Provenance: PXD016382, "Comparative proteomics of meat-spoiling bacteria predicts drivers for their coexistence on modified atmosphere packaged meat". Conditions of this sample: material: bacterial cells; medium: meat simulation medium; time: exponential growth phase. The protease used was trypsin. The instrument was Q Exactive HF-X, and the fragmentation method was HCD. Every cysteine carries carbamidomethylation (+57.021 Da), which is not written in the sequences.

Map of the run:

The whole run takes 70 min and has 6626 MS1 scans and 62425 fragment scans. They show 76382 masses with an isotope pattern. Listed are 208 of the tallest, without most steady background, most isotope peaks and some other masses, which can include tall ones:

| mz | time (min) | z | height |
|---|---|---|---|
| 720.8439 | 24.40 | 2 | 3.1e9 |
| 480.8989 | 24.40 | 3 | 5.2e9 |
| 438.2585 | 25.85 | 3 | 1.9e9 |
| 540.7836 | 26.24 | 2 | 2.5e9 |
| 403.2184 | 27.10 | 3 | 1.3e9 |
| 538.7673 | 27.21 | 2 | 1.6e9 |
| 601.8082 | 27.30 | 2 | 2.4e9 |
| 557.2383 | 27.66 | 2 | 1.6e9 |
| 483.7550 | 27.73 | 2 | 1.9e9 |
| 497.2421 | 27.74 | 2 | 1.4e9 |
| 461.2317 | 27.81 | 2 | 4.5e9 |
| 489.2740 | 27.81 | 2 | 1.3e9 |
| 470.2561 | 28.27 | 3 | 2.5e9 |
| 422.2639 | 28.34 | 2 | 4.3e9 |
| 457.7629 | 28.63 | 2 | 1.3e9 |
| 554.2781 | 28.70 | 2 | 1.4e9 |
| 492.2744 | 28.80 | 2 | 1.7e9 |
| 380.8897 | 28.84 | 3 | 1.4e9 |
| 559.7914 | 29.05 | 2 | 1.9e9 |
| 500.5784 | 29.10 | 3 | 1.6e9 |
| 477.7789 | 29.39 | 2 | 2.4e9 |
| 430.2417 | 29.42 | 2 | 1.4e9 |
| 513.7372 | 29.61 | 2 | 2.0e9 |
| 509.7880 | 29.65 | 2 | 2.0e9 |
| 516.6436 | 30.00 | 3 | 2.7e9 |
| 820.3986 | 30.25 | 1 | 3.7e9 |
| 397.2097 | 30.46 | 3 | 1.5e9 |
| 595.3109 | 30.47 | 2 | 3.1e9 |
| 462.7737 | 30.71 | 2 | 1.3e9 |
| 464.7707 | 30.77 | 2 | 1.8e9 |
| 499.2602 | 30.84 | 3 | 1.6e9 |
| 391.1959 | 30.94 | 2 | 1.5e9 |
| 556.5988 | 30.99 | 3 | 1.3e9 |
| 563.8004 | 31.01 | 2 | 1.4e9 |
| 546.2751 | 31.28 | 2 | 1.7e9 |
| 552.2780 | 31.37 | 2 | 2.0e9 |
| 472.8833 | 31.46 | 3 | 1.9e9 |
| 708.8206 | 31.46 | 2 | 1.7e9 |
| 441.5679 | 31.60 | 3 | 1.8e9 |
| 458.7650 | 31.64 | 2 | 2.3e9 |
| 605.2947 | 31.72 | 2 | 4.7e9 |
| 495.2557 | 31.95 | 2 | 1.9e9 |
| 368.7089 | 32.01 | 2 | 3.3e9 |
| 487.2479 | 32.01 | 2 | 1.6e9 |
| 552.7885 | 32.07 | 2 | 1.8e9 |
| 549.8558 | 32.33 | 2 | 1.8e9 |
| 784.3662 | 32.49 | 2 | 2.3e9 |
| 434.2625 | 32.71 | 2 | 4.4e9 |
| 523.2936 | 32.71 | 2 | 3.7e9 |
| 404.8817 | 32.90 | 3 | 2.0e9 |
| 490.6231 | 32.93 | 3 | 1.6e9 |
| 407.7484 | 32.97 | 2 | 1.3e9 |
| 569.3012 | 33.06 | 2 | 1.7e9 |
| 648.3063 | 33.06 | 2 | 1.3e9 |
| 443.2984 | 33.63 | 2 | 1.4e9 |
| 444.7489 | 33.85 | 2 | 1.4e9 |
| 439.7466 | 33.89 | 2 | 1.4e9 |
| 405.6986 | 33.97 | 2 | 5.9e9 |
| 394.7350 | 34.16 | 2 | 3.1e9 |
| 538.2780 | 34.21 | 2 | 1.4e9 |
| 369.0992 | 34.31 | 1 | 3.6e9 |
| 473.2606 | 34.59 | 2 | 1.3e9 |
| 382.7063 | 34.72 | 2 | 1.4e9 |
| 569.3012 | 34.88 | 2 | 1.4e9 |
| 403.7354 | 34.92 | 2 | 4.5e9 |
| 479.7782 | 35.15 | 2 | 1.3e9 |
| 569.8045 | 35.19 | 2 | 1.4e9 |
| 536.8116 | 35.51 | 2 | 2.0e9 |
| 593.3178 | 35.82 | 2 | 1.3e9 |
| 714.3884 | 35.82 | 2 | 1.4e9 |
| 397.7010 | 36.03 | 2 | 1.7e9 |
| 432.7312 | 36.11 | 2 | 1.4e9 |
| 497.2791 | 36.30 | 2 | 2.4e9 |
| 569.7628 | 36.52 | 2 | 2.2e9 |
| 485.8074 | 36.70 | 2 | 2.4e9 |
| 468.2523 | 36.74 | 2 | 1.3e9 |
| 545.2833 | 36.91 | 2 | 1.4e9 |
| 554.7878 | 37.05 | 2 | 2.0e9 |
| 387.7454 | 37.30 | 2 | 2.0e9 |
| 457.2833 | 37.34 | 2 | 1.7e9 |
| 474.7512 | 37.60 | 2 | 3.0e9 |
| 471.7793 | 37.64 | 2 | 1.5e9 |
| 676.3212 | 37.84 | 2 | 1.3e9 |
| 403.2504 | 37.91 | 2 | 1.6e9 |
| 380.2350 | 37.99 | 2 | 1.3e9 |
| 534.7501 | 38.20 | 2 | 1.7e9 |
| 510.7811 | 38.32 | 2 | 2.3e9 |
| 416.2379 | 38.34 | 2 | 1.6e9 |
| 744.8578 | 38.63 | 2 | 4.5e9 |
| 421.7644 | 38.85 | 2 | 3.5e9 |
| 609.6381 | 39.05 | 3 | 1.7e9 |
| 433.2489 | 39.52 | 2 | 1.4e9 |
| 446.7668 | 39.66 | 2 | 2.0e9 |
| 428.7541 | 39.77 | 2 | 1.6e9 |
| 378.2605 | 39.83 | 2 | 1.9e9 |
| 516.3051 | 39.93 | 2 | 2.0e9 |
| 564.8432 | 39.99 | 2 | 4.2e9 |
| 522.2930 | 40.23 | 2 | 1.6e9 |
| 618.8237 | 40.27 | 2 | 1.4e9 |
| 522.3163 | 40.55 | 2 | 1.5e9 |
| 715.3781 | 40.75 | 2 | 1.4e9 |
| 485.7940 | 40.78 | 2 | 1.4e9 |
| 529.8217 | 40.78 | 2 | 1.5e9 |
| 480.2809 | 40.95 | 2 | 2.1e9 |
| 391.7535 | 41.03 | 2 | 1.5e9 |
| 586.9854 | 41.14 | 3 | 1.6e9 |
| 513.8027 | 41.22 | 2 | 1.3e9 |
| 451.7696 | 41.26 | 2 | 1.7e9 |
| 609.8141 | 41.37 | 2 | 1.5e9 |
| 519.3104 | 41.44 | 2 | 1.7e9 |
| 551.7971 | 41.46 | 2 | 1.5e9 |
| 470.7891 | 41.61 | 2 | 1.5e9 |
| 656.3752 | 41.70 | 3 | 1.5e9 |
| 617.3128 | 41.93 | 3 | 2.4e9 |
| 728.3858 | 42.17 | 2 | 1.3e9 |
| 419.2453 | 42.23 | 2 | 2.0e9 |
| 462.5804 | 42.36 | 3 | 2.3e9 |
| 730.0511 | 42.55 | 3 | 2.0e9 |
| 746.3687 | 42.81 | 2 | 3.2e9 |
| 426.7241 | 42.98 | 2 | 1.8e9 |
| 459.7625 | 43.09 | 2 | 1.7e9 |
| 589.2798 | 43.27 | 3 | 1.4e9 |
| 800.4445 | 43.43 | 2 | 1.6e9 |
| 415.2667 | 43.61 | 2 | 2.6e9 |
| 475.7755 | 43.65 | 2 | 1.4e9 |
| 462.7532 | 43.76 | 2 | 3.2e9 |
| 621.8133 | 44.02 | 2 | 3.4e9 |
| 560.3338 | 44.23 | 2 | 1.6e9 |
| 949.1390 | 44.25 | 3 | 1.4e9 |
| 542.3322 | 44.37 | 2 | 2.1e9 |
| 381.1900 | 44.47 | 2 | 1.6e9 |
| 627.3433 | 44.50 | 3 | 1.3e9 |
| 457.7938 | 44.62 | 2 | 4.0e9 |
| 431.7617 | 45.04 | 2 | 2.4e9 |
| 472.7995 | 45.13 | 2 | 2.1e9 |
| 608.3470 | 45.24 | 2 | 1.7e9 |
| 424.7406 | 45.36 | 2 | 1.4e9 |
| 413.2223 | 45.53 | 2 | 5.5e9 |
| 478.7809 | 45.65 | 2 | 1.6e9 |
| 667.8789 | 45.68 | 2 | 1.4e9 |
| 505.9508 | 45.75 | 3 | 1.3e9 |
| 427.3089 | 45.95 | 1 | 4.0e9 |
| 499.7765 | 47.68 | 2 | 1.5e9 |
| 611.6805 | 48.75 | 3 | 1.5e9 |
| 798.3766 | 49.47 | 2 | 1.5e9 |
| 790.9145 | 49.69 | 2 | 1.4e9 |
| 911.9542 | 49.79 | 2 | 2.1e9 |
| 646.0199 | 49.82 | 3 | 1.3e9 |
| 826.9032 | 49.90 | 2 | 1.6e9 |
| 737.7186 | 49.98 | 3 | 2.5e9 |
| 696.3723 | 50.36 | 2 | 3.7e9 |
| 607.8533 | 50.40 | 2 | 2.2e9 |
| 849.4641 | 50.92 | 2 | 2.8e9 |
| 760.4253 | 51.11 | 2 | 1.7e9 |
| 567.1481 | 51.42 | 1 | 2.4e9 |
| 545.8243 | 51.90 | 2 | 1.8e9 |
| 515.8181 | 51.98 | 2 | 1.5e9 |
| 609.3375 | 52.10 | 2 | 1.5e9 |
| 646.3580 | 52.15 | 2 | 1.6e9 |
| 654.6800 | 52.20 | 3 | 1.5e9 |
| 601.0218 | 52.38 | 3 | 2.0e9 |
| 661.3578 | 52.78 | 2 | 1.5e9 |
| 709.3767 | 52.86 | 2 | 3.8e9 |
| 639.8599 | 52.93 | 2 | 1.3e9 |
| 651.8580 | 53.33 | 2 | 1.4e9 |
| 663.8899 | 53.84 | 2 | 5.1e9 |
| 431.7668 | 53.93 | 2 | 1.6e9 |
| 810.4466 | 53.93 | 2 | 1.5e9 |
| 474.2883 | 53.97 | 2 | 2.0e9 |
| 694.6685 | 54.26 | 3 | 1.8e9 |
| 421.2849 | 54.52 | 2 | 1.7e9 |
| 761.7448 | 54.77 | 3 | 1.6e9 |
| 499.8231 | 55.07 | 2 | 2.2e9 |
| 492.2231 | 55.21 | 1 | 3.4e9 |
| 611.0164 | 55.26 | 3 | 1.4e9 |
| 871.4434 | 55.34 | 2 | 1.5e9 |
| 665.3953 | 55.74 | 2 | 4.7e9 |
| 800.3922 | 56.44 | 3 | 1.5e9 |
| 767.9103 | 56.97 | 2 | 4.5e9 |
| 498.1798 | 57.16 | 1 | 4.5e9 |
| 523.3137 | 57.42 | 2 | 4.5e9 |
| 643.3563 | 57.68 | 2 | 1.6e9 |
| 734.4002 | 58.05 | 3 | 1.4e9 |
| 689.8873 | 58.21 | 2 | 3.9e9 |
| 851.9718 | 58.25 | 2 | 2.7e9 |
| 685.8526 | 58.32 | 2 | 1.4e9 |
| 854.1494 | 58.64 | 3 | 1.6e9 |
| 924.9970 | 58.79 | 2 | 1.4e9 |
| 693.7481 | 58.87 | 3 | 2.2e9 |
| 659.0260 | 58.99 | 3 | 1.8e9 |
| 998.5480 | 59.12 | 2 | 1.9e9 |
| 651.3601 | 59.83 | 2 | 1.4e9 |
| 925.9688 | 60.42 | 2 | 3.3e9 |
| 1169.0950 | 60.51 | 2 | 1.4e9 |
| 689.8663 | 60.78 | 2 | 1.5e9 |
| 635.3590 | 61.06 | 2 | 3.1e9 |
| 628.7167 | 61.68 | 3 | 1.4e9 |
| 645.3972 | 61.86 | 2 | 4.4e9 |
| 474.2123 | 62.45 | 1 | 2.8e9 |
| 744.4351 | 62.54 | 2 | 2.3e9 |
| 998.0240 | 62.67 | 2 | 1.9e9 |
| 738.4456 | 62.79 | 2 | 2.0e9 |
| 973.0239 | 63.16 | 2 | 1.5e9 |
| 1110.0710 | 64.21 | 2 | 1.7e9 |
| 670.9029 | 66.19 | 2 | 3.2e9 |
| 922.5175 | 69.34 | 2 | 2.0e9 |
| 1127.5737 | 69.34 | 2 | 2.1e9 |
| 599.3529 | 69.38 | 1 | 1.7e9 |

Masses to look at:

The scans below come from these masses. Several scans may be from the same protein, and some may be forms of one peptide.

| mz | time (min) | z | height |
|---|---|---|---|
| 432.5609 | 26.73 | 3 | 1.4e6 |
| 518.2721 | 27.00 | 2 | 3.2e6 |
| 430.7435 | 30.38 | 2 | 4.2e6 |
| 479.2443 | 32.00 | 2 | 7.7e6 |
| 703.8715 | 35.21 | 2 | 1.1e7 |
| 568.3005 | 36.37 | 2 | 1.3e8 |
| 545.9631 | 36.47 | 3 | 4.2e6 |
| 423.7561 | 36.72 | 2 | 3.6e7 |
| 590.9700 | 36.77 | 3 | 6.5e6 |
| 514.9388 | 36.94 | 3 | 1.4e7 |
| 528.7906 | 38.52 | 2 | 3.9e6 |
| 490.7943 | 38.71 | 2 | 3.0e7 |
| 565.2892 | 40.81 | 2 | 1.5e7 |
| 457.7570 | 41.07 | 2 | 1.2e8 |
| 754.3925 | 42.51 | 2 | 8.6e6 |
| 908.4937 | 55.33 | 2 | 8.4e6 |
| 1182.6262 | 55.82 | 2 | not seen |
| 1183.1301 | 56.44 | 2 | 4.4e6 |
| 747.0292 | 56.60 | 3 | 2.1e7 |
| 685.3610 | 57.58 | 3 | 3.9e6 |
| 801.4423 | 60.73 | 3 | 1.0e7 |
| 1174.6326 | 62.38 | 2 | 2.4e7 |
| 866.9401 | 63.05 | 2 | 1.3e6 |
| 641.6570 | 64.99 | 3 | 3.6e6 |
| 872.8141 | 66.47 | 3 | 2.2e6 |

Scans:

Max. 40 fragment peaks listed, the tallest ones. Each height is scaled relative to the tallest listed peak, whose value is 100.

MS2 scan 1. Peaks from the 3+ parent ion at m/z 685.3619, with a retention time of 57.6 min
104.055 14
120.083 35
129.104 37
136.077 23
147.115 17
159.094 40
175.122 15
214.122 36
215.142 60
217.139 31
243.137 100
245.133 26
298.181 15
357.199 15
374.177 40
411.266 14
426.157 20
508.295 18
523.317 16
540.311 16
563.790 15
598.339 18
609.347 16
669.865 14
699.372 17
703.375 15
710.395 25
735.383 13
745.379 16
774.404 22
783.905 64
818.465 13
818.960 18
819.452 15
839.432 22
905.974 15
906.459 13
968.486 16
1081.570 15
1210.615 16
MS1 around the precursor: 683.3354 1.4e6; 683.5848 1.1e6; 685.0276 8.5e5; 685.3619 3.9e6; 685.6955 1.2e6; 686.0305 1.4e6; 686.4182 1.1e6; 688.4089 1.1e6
Annotated peaks:
y1 +R: 175.122
y4 +GYI: 508.295
y5 +T: 609.347
y6 +T: 710.395
y7 +E: 839.432
y8 +E: 968.486
y9 +L: 1081.570
y10 +E: 1210.615
y11 2+ +K: 669.865
y12 2+ +M: 735.383
y13 2+ +P: 783.905
y15 2+ +ML: 905.974
b2 +IE: 243.137
b3 +M: 374.177
a2: 215.142
internal PMK: 357.199
imm M: 104.055
imm Y: 136.077
ID: IEMLPMKELEETTGYIR as its M+1 isotope, very high

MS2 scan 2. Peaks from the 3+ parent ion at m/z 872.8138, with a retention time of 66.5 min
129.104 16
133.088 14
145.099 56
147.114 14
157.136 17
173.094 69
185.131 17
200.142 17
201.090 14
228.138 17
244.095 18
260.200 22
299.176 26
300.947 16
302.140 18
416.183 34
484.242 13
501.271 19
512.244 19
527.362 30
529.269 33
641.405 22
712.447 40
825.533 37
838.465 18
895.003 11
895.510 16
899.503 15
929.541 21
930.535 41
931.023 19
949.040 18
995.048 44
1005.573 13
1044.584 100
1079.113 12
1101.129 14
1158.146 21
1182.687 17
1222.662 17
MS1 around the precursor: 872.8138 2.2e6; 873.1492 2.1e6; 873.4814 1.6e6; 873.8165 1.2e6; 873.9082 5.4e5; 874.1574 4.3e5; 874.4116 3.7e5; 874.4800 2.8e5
Annotated peaks:
y1 +K: 147.114
y2 +L: 260.200
y5 +PAV: 527.362
y6 +N: 641.405
y7 +A: 712.447
y8 +I: 825.533
y11 +DEI: 1182.687
y16 2+: 838.465
y17 2+ +L: 895.003
y18 2+ +A: 930.535
y19 2+ +E: 995.048
y20 2+ +V: 1044.584
y21 2+ +I: 1101.129
y22 2+ +N: 1158.146
y23 2+ +E: 1222.662
b2 +TA: 173.094
b3 +E: 302.140
b4 +N: 416.183
b5 +I: 529.269
y1-H2O: 129.104
b5-NH3: 512.244
a2: 145.099
a5: 501.271
internal AL-CO: 157.136
internal AL: 185.131
internal NI-CO: 200.142
internal AE: 201.090
internal NI: 228.138
internal EN: 244.095
internal IAN: 299.176
y17 2+ isotope: 895.510
ID: TAENIVEALGDHAIDEIIANPAVLK, very high

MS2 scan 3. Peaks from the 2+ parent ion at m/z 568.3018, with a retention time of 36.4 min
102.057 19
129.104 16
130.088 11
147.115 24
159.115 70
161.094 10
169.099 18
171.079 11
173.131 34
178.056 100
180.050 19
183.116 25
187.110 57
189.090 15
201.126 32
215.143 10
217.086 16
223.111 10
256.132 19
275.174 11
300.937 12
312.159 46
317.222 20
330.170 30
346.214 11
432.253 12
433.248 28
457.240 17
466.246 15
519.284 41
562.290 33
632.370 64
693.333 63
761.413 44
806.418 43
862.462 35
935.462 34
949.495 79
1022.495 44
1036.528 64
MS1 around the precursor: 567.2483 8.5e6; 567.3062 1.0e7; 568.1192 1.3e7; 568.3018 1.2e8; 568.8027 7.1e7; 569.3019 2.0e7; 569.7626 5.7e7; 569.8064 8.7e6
Annotated peaks:
y1 +K: 147.115
y3 +AV: 317.222
y4 +D: 432.253
y5 +S: 519.284
y6 +L: 632.370
y7 +E: 761.413
y8 +T: 862.462
y9 +S: 949.495
y10 +S: 1036.528
b2 +VS: 187.110
y1-H2O: 129.104
y1-NH3: 130.088
y9-H2O 2+: 466.246
b2-H2O: 169.099
b3-H2O: 256.132
a2: 159.115
internal ST-CO: 161.094
internal ST-H2O: 171.079
internal ST: 189.090
imm E: 102.057
ID: VSSTELSDAVK, very high
Further peaks fit a co-eluting peptide: LSELMESAQK (2+, m/z 568.30): b2 201.126, y2 275.174, b3 330.170, y3 346.214, y4 433.248, y5 562.290, y6 693.333, y7 806.418, y8 935.462, y9 1022.495

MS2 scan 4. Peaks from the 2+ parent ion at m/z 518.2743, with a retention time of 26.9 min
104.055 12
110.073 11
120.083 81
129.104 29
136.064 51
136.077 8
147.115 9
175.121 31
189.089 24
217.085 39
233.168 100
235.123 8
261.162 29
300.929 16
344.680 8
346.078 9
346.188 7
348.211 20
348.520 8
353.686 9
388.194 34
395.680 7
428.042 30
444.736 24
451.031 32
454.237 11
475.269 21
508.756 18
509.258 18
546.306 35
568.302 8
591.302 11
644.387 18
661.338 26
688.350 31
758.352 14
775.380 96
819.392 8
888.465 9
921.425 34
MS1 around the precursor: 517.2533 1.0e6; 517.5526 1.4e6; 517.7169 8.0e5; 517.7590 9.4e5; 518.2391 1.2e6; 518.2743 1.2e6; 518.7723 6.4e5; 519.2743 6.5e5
Annotated peaks:
y1 +R: 175.121
y4 +GKD: 475.269
y5 +A: 546.306
y6 +D: 661.338
y7 +N: 775.380
y7 2+: 388.194
y8 +L: 888.465
y8 2+: 444.736
b2 +FL: 261.162
y7-NH3: 758.352
a2: 233.168
imm F: 120.083
ID: FLNDAGKDR, very high

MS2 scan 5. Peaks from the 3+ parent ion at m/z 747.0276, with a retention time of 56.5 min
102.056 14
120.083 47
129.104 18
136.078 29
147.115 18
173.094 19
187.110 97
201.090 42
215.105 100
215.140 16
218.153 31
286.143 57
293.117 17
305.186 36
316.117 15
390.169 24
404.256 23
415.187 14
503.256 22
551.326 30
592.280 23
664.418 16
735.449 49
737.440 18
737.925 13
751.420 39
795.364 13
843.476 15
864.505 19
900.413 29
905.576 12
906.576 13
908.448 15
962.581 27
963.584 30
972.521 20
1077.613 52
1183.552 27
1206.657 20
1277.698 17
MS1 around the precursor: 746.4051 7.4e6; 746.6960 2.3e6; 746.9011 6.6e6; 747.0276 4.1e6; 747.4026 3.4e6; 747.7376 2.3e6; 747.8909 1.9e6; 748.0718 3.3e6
Annotated peaks:
y1 +K: 147.115
y2 +A: 218.153
y8: 900.413
y10 +PW: 1183.552
y10 2+: 592.280
b4: 503.256
b7 +IYE: 908.448
y1-H2O: 129.104
internal VDA: 286.143
internal PYE: 390.169
internal PYEIYE: 795.364
imm E: 102.056
imm F: 120.083
imm Y: 136.078
ID: IPYEIYEFPWSEDHVDAK as its M+1 isotope, high

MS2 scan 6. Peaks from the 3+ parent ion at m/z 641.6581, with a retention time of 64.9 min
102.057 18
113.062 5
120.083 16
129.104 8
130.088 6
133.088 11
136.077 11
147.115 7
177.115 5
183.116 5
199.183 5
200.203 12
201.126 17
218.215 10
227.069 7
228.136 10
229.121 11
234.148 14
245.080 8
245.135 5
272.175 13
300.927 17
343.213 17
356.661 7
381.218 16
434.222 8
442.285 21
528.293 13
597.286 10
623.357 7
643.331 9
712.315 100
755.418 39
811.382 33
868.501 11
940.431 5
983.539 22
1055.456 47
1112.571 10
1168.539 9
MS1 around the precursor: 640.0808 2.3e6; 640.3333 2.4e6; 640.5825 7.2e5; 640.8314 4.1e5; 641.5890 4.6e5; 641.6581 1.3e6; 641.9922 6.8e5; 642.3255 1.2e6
Annotated peaks:
y1 +K: 147.115
y2 +S: 234.148
y3 +F: 381.218
y4 +F: 528.293
y6 +LN: 755.418
y7 +L: 868.501
y8 +D: 983.539
y9 +E: 1112.571
b4: 434.222
b5 +Y: 597.286
b6 +D: 712.315
b6 2+: 356.661
b7 +V: 811.382
b8 +E: 940.431
b9 +D: 1055.456
b10 +L: 1168.539
y1-H2O: 129.104
y1-NH3: 130.088
internal VE-CO: 201.126
internal ED-H2O: 227.069
internal LN: 228.136
internal VE: 229.121
internal ED: 245.080
imm E: 102.057
imm F: 120.083
imm Y: 136.077
ID: RGYGYDVEDLLNFFSK, very high

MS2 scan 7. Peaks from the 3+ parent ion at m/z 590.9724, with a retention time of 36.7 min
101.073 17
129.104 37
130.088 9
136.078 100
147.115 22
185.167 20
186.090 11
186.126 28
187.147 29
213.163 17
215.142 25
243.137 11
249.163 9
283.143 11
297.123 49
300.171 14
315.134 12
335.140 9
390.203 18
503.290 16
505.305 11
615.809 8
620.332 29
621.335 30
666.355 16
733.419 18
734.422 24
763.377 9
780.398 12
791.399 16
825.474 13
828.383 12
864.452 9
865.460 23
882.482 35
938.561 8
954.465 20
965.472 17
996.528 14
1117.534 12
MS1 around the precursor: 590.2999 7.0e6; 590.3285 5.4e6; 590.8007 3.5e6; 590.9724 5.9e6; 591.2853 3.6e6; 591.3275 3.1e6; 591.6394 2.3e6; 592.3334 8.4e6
Annotated peaks:
y1 +K: 147.115
y7: 791.399
y8 +Y: 954.465
y9 +Y: 1117.534
y10 2+ +L: 615.809
y1-H2O: 129.104
y1-NH3: 130.088
imm Q: 101.073
imm Y: 136.078
ID: NNQAILYYNTDEGKK, high
Further peaks fit a co-eluting peptide: EGQMLDSGTIK (2+, m/z 589.80): b3 315.134, y5 505.305, y6 620.332, y7 733.419

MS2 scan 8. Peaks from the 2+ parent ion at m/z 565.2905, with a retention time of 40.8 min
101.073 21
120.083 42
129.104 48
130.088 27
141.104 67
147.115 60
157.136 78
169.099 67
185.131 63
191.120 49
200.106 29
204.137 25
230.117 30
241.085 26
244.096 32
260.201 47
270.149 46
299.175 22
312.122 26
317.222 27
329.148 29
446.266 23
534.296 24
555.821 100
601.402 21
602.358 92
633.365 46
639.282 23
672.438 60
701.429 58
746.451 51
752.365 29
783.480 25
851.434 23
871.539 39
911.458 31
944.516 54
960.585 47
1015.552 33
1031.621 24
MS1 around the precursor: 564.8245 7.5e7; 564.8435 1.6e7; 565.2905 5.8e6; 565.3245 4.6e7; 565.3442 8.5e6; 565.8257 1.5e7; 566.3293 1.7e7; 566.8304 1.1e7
Annotated peaks:
y1 +K: 147.115
y8: 911.458
y1-NH3: 130.088
a2: 191.120
imm F: 120.083
ID: AFSTYLGQDK, low

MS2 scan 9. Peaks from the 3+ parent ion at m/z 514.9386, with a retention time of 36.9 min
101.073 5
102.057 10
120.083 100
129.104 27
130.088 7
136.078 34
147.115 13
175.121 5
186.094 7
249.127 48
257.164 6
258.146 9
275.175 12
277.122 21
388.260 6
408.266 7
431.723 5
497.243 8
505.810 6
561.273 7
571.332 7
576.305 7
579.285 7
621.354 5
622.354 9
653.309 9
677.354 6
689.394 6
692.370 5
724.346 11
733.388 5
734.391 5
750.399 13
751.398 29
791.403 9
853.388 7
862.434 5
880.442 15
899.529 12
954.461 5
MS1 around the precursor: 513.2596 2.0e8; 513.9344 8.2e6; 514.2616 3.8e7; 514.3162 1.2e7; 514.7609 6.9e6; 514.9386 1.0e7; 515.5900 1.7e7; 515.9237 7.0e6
Against scan 7, this peptide measures about 228.10 Da lighter. Recurring here: that scan's y1, y7 and y8.
Annotated peaks:
y1 +K: 147.115
y5: 576.305
y6 +T: 677.354
y7 +N: 791.403
y8 +Y: 954.461
y1-H2O: 129.104
y1-NH3: 130.088
b4-H2O: 408.266
b5-H2O: 571.332
b6-H2O: 734.391
a1: 101.073
imm E: 102.057
imm Y: 136.078
ID: QAILYYNTDEGKK, high

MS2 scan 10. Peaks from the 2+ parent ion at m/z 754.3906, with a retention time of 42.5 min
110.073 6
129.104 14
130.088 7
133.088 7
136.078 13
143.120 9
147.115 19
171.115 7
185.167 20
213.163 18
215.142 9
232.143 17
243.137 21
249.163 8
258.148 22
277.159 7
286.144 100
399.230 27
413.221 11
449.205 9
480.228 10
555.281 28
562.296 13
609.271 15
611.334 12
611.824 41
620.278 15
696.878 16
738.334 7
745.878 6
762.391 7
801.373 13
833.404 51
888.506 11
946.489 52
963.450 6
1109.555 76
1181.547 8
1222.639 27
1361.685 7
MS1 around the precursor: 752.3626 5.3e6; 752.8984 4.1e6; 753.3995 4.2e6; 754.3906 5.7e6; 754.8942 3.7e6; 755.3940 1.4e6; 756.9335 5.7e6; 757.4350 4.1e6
Annotated peaks:
y1 +K: 147.115
y5: 620.278
y7 +GR: 833.404
y8 +I: 946.489
y9 +Y: 1109.555
y9 2+: 555.281
y10 +I: 1222.639
y10 2+: 611.824
y12 2+ +GI: 696.878
b3 +DGI: 286.144
b4 +I: 399.230
b5 +Y: 562.296
b8 +IGR: 888.506
y1-H2O: 129.104
y1-NH3: 130.088
a3: 258.148
parent-NH3 2+: 745.878
internal GI-CO: 143.120
internal GI: 171.115
internal IY-CO: 249.163
internal IY: 277.159
imm Y: 136.078
ID: DGIIYIGRPTCDK, very high

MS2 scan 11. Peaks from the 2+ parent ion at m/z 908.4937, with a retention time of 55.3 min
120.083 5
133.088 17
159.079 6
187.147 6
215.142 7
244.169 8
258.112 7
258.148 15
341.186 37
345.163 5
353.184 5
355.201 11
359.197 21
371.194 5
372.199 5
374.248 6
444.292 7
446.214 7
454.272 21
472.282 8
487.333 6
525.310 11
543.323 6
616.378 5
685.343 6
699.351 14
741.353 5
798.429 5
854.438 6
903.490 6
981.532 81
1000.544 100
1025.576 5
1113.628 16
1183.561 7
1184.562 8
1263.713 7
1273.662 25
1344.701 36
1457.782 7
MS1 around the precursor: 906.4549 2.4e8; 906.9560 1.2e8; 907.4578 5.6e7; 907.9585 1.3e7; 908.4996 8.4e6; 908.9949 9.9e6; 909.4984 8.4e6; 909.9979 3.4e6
Annotated peaks:
y3 +NLK: 374.248
y4 +L: 487.333
y5 +E: 616.378
y8 +GTE: 903.490
y9 +P: 1000.544
y10 +L: 1113.628
y11 +C: 1273.662
y12 +A: 1344.701
y13 +I: 1457.782
b2 +TG: 159.079
b3 +V: 258.148
b4 +T: 359.197
b5 +I: 472.282
b6 +A: 543.323
b4-H2O: 341.186
b5-H2O: 454.272
b6-H2O: 525.310
b7-H2O: 685.343
b8-H2O: 798.429
internal TI-CO: 187.147
internal TI: 215.142
internal IAC: 345.163
internal TIAC: 446.214
ID: TGVTIACLPGTEELNLK, very high

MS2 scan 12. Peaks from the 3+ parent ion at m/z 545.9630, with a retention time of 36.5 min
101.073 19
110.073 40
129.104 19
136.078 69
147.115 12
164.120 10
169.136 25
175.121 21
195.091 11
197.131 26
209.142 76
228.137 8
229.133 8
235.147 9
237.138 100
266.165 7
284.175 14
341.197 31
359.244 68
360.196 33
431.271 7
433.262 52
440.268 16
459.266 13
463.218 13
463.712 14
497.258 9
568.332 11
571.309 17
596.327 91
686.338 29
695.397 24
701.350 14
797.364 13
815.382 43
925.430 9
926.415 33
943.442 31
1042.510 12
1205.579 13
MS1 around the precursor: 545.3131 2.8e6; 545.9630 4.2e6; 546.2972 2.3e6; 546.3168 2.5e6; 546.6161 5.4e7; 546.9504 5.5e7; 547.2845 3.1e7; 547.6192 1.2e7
Annotated peaks:
y1 +K: 147.115
y7-H2O: 815.382
y10-NH3: 1205.579
imm Y: 136.078
ID: KDGIIYIGRPTCDK, low

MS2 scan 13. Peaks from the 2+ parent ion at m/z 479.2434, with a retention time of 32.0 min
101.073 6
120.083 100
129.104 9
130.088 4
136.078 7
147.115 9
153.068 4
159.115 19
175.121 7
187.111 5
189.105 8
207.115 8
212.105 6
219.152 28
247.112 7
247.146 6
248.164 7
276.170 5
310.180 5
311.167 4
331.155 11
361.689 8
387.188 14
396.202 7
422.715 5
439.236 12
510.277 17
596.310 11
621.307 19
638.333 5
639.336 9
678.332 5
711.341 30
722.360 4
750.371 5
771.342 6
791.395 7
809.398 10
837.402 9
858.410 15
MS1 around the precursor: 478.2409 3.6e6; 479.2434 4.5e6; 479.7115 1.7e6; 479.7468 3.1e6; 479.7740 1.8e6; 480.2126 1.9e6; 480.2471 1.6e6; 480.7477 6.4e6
Annotated peaks:
y1 +K: 147.115
y2 +Y: 310.180
y5 +GTQ: 596.310
y6 +D: 711.341
y7 +F: 858.410
b2 +VF: 247.146
y1-H2O: 129.104
y1-NH3: 130.088
a2: 219.152
imm Q: 101.073
imm F: 120.083
imm Y: 136.078
ID: VFDGTQYK, very high

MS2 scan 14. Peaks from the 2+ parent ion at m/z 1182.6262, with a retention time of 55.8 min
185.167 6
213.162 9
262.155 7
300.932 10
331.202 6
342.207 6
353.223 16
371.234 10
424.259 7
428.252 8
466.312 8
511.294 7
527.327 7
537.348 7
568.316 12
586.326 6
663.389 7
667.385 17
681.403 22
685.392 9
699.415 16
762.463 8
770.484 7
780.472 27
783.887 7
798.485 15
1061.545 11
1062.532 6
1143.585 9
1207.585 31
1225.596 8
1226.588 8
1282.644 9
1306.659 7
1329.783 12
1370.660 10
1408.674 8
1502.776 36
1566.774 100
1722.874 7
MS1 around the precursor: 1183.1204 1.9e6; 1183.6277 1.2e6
Annotated peaks:
y10: 1207.585
y11 +Y: 1370.660
y13 +PV: 1566.774
y13 2+: 783.887
y15 +GV: 1722.874
b2 +LV: 213.162
b4 +GT: 371.234
b8: 699.415
b9 +V: 798.485
y10-CH4SO: 1143.585
y11-CH4SO: 1306.659
y13-CH4SO: 1502.776
b4-H2O: 353.223
b5-H2O: 466.312
b6-H2O: 537.348
b8-H2O: 681.403
b9-H2O: 780.472
a2: 185.167
a9: 770.484
ID: LVGTIASGVPVYPMSEM[+15.9949]VEQLK, low; LVGTIASGVPVYPM[+15.9949]SEMVEQLK, very low
Too few site-determining ions to place the modification firmly.

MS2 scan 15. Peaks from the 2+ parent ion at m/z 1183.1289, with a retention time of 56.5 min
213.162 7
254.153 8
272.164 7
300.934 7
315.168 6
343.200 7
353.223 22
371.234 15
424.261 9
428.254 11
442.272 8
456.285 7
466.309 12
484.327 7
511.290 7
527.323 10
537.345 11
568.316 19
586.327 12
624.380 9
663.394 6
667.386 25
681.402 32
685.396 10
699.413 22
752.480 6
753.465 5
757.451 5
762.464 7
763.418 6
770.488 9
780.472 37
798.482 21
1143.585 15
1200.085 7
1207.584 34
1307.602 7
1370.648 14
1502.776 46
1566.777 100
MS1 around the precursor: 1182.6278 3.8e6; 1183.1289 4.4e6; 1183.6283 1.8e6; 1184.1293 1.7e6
Annotated peaks:
y6: 763.418
y10: 1207.584
y11 +Y: 1370.648
y13 +PV: 1566.777
b2 +LV: 213.162
b4 +GT: 371.234
b8: 699.413
b9 +V: 798.482
y10-CH4SO: 1143.585
y13-CH4SO: 1502.776
b4-H2O: 353.223
b5-H2O: 466.309
b6-H2O: 537.345
b7-H2O: 624.380
b8-H2O: 681.402
b9-H2O: 780.472
a9: 770.488
internal GVP: 254.153
internal GTI: 272.164
internal ASGV: 315.168
internal GTIA: 343.200
ID: LVGTIASGVPVYPMSEM[+15.9949]VEQLK as its M+1 isotope, moderate; LVGTIASGVPVYPM[+15.9949]SEMVEQLK as its M+1 isotope, very low
Too few site-determining ions to place the modification firmly.

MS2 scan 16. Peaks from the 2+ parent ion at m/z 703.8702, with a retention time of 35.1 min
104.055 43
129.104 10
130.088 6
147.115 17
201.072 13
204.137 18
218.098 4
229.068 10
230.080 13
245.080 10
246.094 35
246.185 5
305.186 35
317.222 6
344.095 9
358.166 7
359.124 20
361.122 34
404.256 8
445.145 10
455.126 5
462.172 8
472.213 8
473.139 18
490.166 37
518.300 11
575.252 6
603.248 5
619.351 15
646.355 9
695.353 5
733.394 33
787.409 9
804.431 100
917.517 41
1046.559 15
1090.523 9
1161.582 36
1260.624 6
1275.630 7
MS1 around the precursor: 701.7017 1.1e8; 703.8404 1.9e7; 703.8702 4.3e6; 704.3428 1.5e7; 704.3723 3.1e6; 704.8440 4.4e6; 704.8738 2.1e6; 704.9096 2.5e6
Annotated peaks:
y1 +K: 147.115
y2 +V: 246.185
y3 +A: 317.222
y12 2+: 646.355
b10: 1090.523
b12 +AV: 1260.624
y1-H2O: 129.104
y1-NH3: 130.088
parent-NH3 2+: 695.353
ID: DRVSSTELSDAVK, high
Further peaks fit a co-eluting peptide: MNDEIANTNVTGK (2+, m/z 703.84): y2 204.137, b2 246.094, y3 305.186, b3 361.122, y4 404.256, b4 490.166, y5 518.300, b5 603.248, y6 619.351, y7 733.394, y8 804.431, y9 917.517, y10 1046.559, y12 1275.630

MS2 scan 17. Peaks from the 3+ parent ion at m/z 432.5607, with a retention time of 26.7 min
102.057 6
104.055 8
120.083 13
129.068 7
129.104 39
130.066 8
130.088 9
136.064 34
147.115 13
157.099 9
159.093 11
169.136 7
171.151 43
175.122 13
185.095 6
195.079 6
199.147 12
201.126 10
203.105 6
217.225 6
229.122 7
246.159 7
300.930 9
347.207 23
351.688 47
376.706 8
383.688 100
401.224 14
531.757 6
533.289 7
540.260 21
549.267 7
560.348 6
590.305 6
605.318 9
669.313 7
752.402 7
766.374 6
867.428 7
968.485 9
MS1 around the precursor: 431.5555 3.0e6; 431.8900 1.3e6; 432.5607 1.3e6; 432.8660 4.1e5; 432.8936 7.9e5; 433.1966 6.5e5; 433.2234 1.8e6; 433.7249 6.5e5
Annotated peaks:
y1 +K: 147.115
y6: 752.402
y6 2+: 376.706
y7 +D: 867.428
y8 +T: 968.485
y9 2+ +E: 549.267
b2 +VV: 199.147
y1-H2O: 129.104
y1-NH3: 130.088
y9-H2O 2+: 540.260
a2: 171.151
imm E: 102.057
imm F: 120.083
ID: VVETDSNFKEK, very high

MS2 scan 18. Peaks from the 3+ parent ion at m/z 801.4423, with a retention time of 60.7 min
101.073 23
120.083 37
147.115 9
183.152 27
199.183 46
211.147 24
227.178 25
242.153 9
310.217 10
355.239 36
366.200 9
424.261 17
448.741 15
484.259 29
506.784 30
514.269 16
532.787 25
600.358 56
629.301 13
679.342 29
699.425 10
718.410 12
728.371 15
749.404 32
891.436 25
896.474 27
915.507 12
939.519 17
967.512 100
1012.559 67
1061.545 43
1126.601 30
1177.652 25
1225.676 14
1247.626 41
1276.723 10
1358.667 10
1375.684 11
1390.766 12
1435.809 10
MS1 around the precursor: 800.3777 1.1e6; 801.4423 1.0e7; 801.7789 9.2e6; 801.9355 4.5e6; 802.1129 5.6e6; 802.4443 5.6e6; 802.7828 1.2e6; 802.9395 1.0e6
Annotated peaks:
y1 +K: 147.115
y5: 600.358
y6 +V: 699.425
y8 +SE: 915.507
y9 +P: 1012.559
y9 2+: 506.784
y10 +N: 1126.601
y11 +V: 1225.676
y13 +PI: 1435.809
y13 2+: 718.410
b7: 749.404
b8 +F: 896.474
b8 2+: 448.741
b9 +A: 967.512
b9 2+: 484.259
b10 2+ +P: 532.787
b11 +I: 1177.652
b12 +V: 1276.723
b13 +N: 1390.766
b7-H2O 2+: 366.200
a9: 939.519
internal PI-CO: 183.152
internal PI: 211.147
internal PIV: 310.217
internal PIVN: 424.261
imm F: 120.083
ID: RFSSISAFAPIVNPSEVPWGIK, very high

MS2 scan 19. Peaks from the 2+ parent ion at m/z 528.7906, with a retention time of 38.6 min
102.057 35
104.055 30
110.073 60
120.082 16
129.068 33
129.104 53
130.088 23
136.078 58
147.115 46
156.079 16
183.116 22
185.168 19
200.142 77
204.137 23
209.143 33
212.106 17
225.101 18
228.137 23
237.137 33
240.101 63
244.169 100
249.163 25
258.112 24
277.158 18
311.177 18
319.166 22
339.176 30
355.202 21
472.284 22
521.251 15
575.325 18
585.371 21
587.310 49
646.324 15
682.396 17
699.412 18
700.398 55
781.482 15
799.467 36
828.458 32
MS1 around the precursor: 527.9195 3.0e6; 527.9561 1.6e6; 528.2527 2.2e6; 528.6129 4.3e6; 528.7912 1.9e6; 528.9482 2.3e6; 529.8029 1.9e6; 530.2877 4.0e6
Annotated peaks:
y1 +K: 147.115
y2 +P: 244.169
y4 +VE: 472.284
y5 +D: 587.310
y6 +L: 700.398
y7 +V: 799.467
b2 +EQ: 258.112
y1-H2O: 129.104
y1-NH3: 130.088
y3-H2O: 355.202
b2-H2O: 240.101
a1: 102.057
ID: EQVLDVEPK, very high

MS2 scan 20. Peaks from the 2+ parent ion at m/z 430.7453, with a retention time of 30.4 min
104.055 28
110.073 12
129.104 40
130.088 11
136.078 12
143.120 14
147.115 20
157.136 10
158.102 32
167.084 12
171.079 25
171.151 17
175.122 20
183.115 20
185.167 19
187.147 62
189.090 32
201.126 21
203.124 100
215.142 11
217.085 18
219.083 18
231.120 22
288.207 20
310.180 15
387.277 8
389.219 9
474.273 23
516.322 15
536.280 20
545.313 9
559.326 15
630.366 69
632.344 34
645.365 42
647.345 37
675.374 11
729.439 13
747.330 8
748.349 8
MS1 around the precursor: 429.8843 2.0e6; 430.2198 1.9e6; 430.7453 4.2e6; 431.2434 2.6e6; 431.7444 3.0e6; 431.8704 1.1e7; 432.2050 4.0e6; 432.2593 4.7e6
Annotated peaks:
y1 +K: 147.115
y3 +NQ: 389.219
y5 +GL: 559.326
y6 +A: 630.366
y7 +V: 729.439
b2 +MV: 231.120
y1-H2O: 129.104
y1-NH3: 130.088
a2: 203.124
imm M: 104.055
ID: MVAGLNQK, high

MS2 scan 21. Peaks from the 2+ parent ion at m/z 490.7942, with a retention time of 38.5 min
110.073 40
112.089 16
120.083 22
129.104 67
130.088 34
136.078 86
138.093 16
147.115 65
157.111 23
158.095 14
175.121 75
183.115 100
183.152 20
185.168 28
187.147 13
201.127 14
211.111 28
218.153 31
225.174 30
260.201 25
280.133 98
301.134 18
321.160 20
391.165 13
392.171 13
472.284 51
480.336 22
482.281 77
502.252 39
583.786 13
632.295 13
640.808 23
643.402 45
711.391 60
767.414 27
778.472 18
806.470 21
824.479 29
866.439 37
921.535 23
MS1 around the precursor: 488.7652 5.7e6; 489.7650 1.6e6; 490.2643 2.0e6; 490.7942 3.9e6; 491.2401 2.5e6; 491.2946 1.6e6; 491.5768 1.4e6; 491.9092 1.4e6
Annotated peaks:
y1 +R: 175.121
y5: 711.391
y6 +L: 824.479
b4: 480.336
b5 +Y: 643.402
b6 +Y: 806.470
y1-H2O: 157.111
y1-NH3: 158.095
y2-NH3: 321.160
a6: 778.472
parent-NH3 2+: 482.281
imm R-NH3: 112.089
imm Y: 136.078
ID: RLPIYYR, low; RLPLYYR, low
The I/L forms fit the peaks equally well.

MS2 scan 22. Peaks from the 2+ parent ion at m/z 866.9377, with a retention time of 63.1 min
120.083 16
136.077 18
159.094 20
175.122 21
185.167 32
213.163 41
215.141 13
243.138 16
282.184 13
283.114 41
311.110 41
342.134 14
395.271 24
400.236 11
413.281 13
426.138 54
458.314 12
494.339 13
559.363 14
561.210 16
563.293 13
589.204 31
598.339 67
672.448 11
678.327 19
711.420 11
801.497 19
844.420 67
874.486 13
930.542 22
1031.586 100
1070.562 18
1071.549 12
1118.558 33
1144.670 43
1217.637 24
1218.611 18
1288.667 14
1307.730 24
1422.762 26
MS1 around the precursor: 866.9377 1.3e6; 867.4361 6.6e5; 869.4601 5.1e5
Annotated peaks:
y1 +R: 175.122
y4 +GIL: 458.314
y5 +T: 559.363
y6 +L: 672.448
y7 +E: 801.497
y8 +E: 930.542
y9 +T: 1031.586
y10 +I: 1144.670
y11 +Y: 1307.730
y12 +D: 1422.762
b2 +M[+15.9949]Y: 311.110
b3 +D: 426.138
b4 +Y: 589.204
a2: 283.114
a4: 561.210
internal IT: 215.141
internal EL: 243.138
imm Y: 136.077
ID: M[+15.9949]YDYITEELTGILR, very high

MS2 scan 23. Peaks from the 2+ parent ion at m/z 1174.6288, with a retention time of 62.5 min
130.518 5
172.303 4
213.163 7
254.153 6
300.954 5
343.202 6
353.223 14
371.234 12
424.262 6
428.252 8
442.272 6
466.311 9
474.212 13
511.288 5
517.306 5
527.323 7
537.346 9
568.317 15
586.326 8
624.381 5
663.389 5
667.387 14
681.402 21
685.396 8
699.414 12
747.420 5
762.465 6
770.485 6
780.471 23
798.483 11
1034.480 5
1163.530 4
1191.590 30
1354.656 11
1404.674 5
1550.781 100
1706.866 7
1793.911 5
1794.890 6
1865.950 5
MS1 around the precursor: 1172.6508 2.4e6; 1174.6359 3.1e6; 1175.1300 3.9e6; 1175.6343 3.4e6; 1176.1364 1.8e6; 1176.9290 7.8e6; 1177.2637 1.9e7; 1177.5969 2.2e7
Annotated peaks:
y4: 517.306
y6 +MV: 747.420
y10: 1191.590
y11 +Y: 1354.656
y13 +PV: 1550.781
y15 +GV: 1706.866
y16 +S: 1793.911
b2 +LV: 213.163
b4 +GT: 371.234
b8: 699.414
b9 +V: 798.483
b4-H2O: 353.223
b5-H2O: 466.311
b6-H2O: 537.346
b7-H2O: 624.381
b8-H2O: 681.402
b9-H2O: 780.471
a9: 770.485
internal GVP: 254.153
internal GTIA: 343.202
ID: LVGTIASGVPVYPMSEMVEQLK, high

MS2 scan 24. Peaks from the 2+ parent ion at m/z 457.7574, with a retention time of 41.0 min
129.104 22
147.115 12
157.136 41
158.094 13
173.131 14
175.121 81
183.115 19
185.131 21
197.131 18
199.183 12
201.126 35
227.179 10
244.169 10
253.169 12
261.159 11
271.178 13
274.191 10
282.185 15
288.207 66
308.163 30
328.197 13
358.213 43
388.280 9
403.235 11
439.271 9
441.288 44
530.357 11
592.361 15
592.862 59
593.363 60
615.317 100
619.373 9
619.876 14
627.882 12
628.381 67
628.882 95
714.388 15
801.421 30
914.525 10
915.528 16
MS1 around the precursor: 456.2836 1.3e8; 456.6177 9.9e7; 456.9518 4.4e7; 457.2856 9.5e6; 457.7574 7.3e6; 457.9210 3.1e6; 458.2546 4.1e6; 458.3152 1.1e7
Annotated peaks:
y1 +R: 175.121
y2 +I: 288.207
y3 +D: 403.235
y5 +PD: 615.317
y5 2+: 308.163
y6 +V: 714.388
y7 +S: 801.421
b2 +IS: 201.126
y1-NH3: 158.094
y2-NH3: 271.178
b2-H2O: 183.115
b3-H2O: 282.185
a2: 173.131
ID: ISVPDDIR, very high

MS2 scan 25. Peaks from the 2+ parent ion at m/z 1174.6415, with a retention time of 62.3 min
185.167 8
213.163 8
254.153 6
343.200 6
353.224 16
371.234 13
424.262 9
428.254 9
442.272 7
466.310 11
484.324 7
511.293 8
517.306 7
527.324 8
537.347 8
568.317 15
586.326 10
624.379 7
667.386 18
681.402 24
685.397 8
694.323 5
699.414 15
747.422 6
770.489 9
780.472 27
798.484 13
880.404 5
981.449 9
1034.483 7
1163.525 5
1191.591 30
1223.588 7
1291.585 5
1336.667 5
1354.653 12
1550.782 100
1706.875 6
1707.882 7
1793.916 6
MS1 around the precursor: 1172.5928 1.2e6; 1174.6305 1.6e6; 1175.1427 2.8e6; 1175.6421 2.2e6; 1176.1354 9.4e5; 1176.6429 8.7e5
The same precursor as scan 23 and at about the same time. Recurring here: scan 23's b9, y4, y6, y10, y11, y13, y15 and y16.
Annotated peaks:
y4: 517.306
y6 +MV: 747.422
y10: 1191.591
y11 +Y: 1354.653
y13 +PV: 1550.782
y15 +GV: 1706.875
y16 +S: 1793.916
b2 +LV: 213.163
b4 +GT: 371.234
b5 +I: 484.324
b8 +ASG: 699.414
b9 +V: 798.484
b4-H2O: 353.224
b5-H2O: 466.310
b6-H2O: 537.347
b7-H2O: 624.379
b8-H2O: 681.402
b9-H2O: 780.472
a2: 185.167
a9: 770.489
internal GVP: 254.153
internal GTIA: 343.200
y15 isotope: 1707.882
ID: LVGTIASGVPVYPMSEMVEQLK, high

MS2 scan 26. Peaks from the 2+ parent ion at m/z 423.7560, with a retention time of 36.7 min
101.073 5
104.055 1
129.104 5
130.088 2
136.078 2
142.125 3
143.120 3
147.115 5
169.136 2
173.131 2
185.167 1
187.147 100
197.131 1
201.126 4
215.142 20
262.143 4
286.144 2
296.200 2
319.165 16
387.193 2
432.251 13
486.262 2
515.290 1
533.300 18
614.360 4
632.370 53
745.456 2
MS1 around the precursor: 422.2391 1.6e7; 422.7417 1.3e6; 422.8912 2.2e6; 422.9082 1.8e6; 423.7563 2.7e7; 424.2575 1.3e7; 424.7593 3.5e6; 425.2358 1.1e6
Annotated peaks:
y1 +K: 147.115
y2 +D: 262.143
y3 +G: 319.165
y4 +I: 432.251
y5 +T: 533.300
y6 +V: 632.370
y7 +I: 745.456
b2 +TI: 215.142
y1-H2O: 129.104
y1-NH3: 130.088
y5-H2O: 515.290
y6-H2O: 614.360
b2-H2O: 197.131
b3-H2O: 296.200
a2: 187.147
internal VT-CO: 173.131
internal VT: 201.126
internal IGD: 286.144
internal TIGD: 387.193
ID: TIVTIGDK, very high

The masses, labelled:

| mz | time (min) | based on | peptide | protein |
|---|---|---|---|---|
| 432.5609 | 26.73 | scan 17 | VVETDSNFKEK | recD2 |
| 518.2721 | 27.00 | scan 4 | FLNDAGKDR | rex |
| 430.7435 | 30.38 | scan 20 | MVAGLNQK | recD2 |
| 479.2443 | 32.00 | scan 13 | VFDGTQYK | fghA |
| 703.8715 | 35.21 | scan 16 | DRVSSTELSDAVK | rex |
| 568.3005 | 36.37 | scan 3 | VSSTELSDAVK | rex |
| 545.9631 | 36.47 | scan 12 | KDGIIYIGRPTCDK (only a guess) | Thioredoxin family protein (A0AAW9JR77), if the peptide is right |
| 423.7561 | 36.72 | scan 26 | TIVTIGDK | ybaK |
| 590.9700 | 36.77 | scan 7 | NNQAILYYNTDEGKK | Thioredoxin family protein (A0AAW9JR77) |
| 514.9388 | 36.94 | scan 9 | QAILYYNTDEGKK | Thioredoxin family protein (A0AAW9JR77) |
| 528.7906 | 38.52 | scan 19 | EQVLDVEPK | recD2 |
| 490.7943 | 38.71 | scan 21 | RLPIYYR (I or L uncertain) | rex |
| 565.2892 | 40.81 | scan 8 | AFSTYLGQDK (only a guess) | fghA, if the peptide is right |
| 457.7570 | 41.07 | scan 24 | ISVPDDIR | rex |
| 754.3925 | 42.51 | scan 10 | DGIIYIGRPTCDK | Thioredoxin family protein (A0AAW9JR77) |
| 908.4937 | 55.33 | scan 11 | TGVTIACLPGTEELNLK | ybaK |
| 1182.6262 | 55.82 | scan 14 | LVGTIASGVPVYPMSEM[+15.9949]VEQLK (site uncertain) | rex |
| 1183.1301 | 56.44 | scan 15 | LVGTIASGVPVYPMSEM[+15.9949]VEQLK as its M+1 isotope (site uncertain) | rex |
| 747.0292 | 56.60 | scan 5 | IPYEIYEFPWSEDHVDAK as its M+1 isotope | ybaK |
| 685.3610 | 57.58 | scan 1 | IEMLPMKELEETTGYIR as its M+1 isotope | ybaK |
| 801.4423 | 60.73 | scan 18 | RFSSISAFAPIVNPSEVPWGIK | fghA |
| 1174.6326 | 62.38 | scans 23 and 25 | LVGTIASGVPVYPMSEMVEQLK | rex |
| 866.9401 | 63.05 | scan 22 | M[+15.9949]YDYITEELTGILR | fghA |
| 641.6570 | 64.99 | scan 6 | RGYGYDVEDLLNFFSK | rex |
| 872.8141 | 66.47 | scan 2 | TAENIVEALGDHAIDEIIANPAVLK | recD2 |

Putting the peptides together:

- Scans 1, 5, 11 and 26: 4 peptides of Cys-tRNA(Pro)/Cys-tRNA(Cys) deacylase (ybaK, A0AAW9K1J4). These scans cover residues 20-37, 53-77 and 88-104 of its 164 residues.
- Scans 2, 17, 19 and 20: 4 peptides of ATP-dependent RecD2 DNA helicase (recD2, A0AAW9KAV6). These scans cover residues 40-50, 115-147 and 774-782 of its 844 residues.
- Scans 3, 4, 6, 14, 15, 16, 21, 23, 24 and 25: 7 peptides of Redox-sensing transcriptional repressor Rex (rex, A0AAW9JT97). These scans cover residues 13-19, 23-42, 61-76, 121-142 and 181-188 of its 217 residues.
- Scans 7, 9 and 10: 3 peptides of Thioredoxin family protein (RAK27_11140, A0AAW9JR77). These scans cover residues 54-66 and 81-95 of its 146 residues. Scan 12 may belong here too.
- Scans 13, 18 and 22: 3 peptides of S-formylglutathione hydrolase (fghA, A0AAW9K2T2). These scans cover residues 9-16, 117-130 and 161-182 of its 278 residues. Scan 8 may belong here too.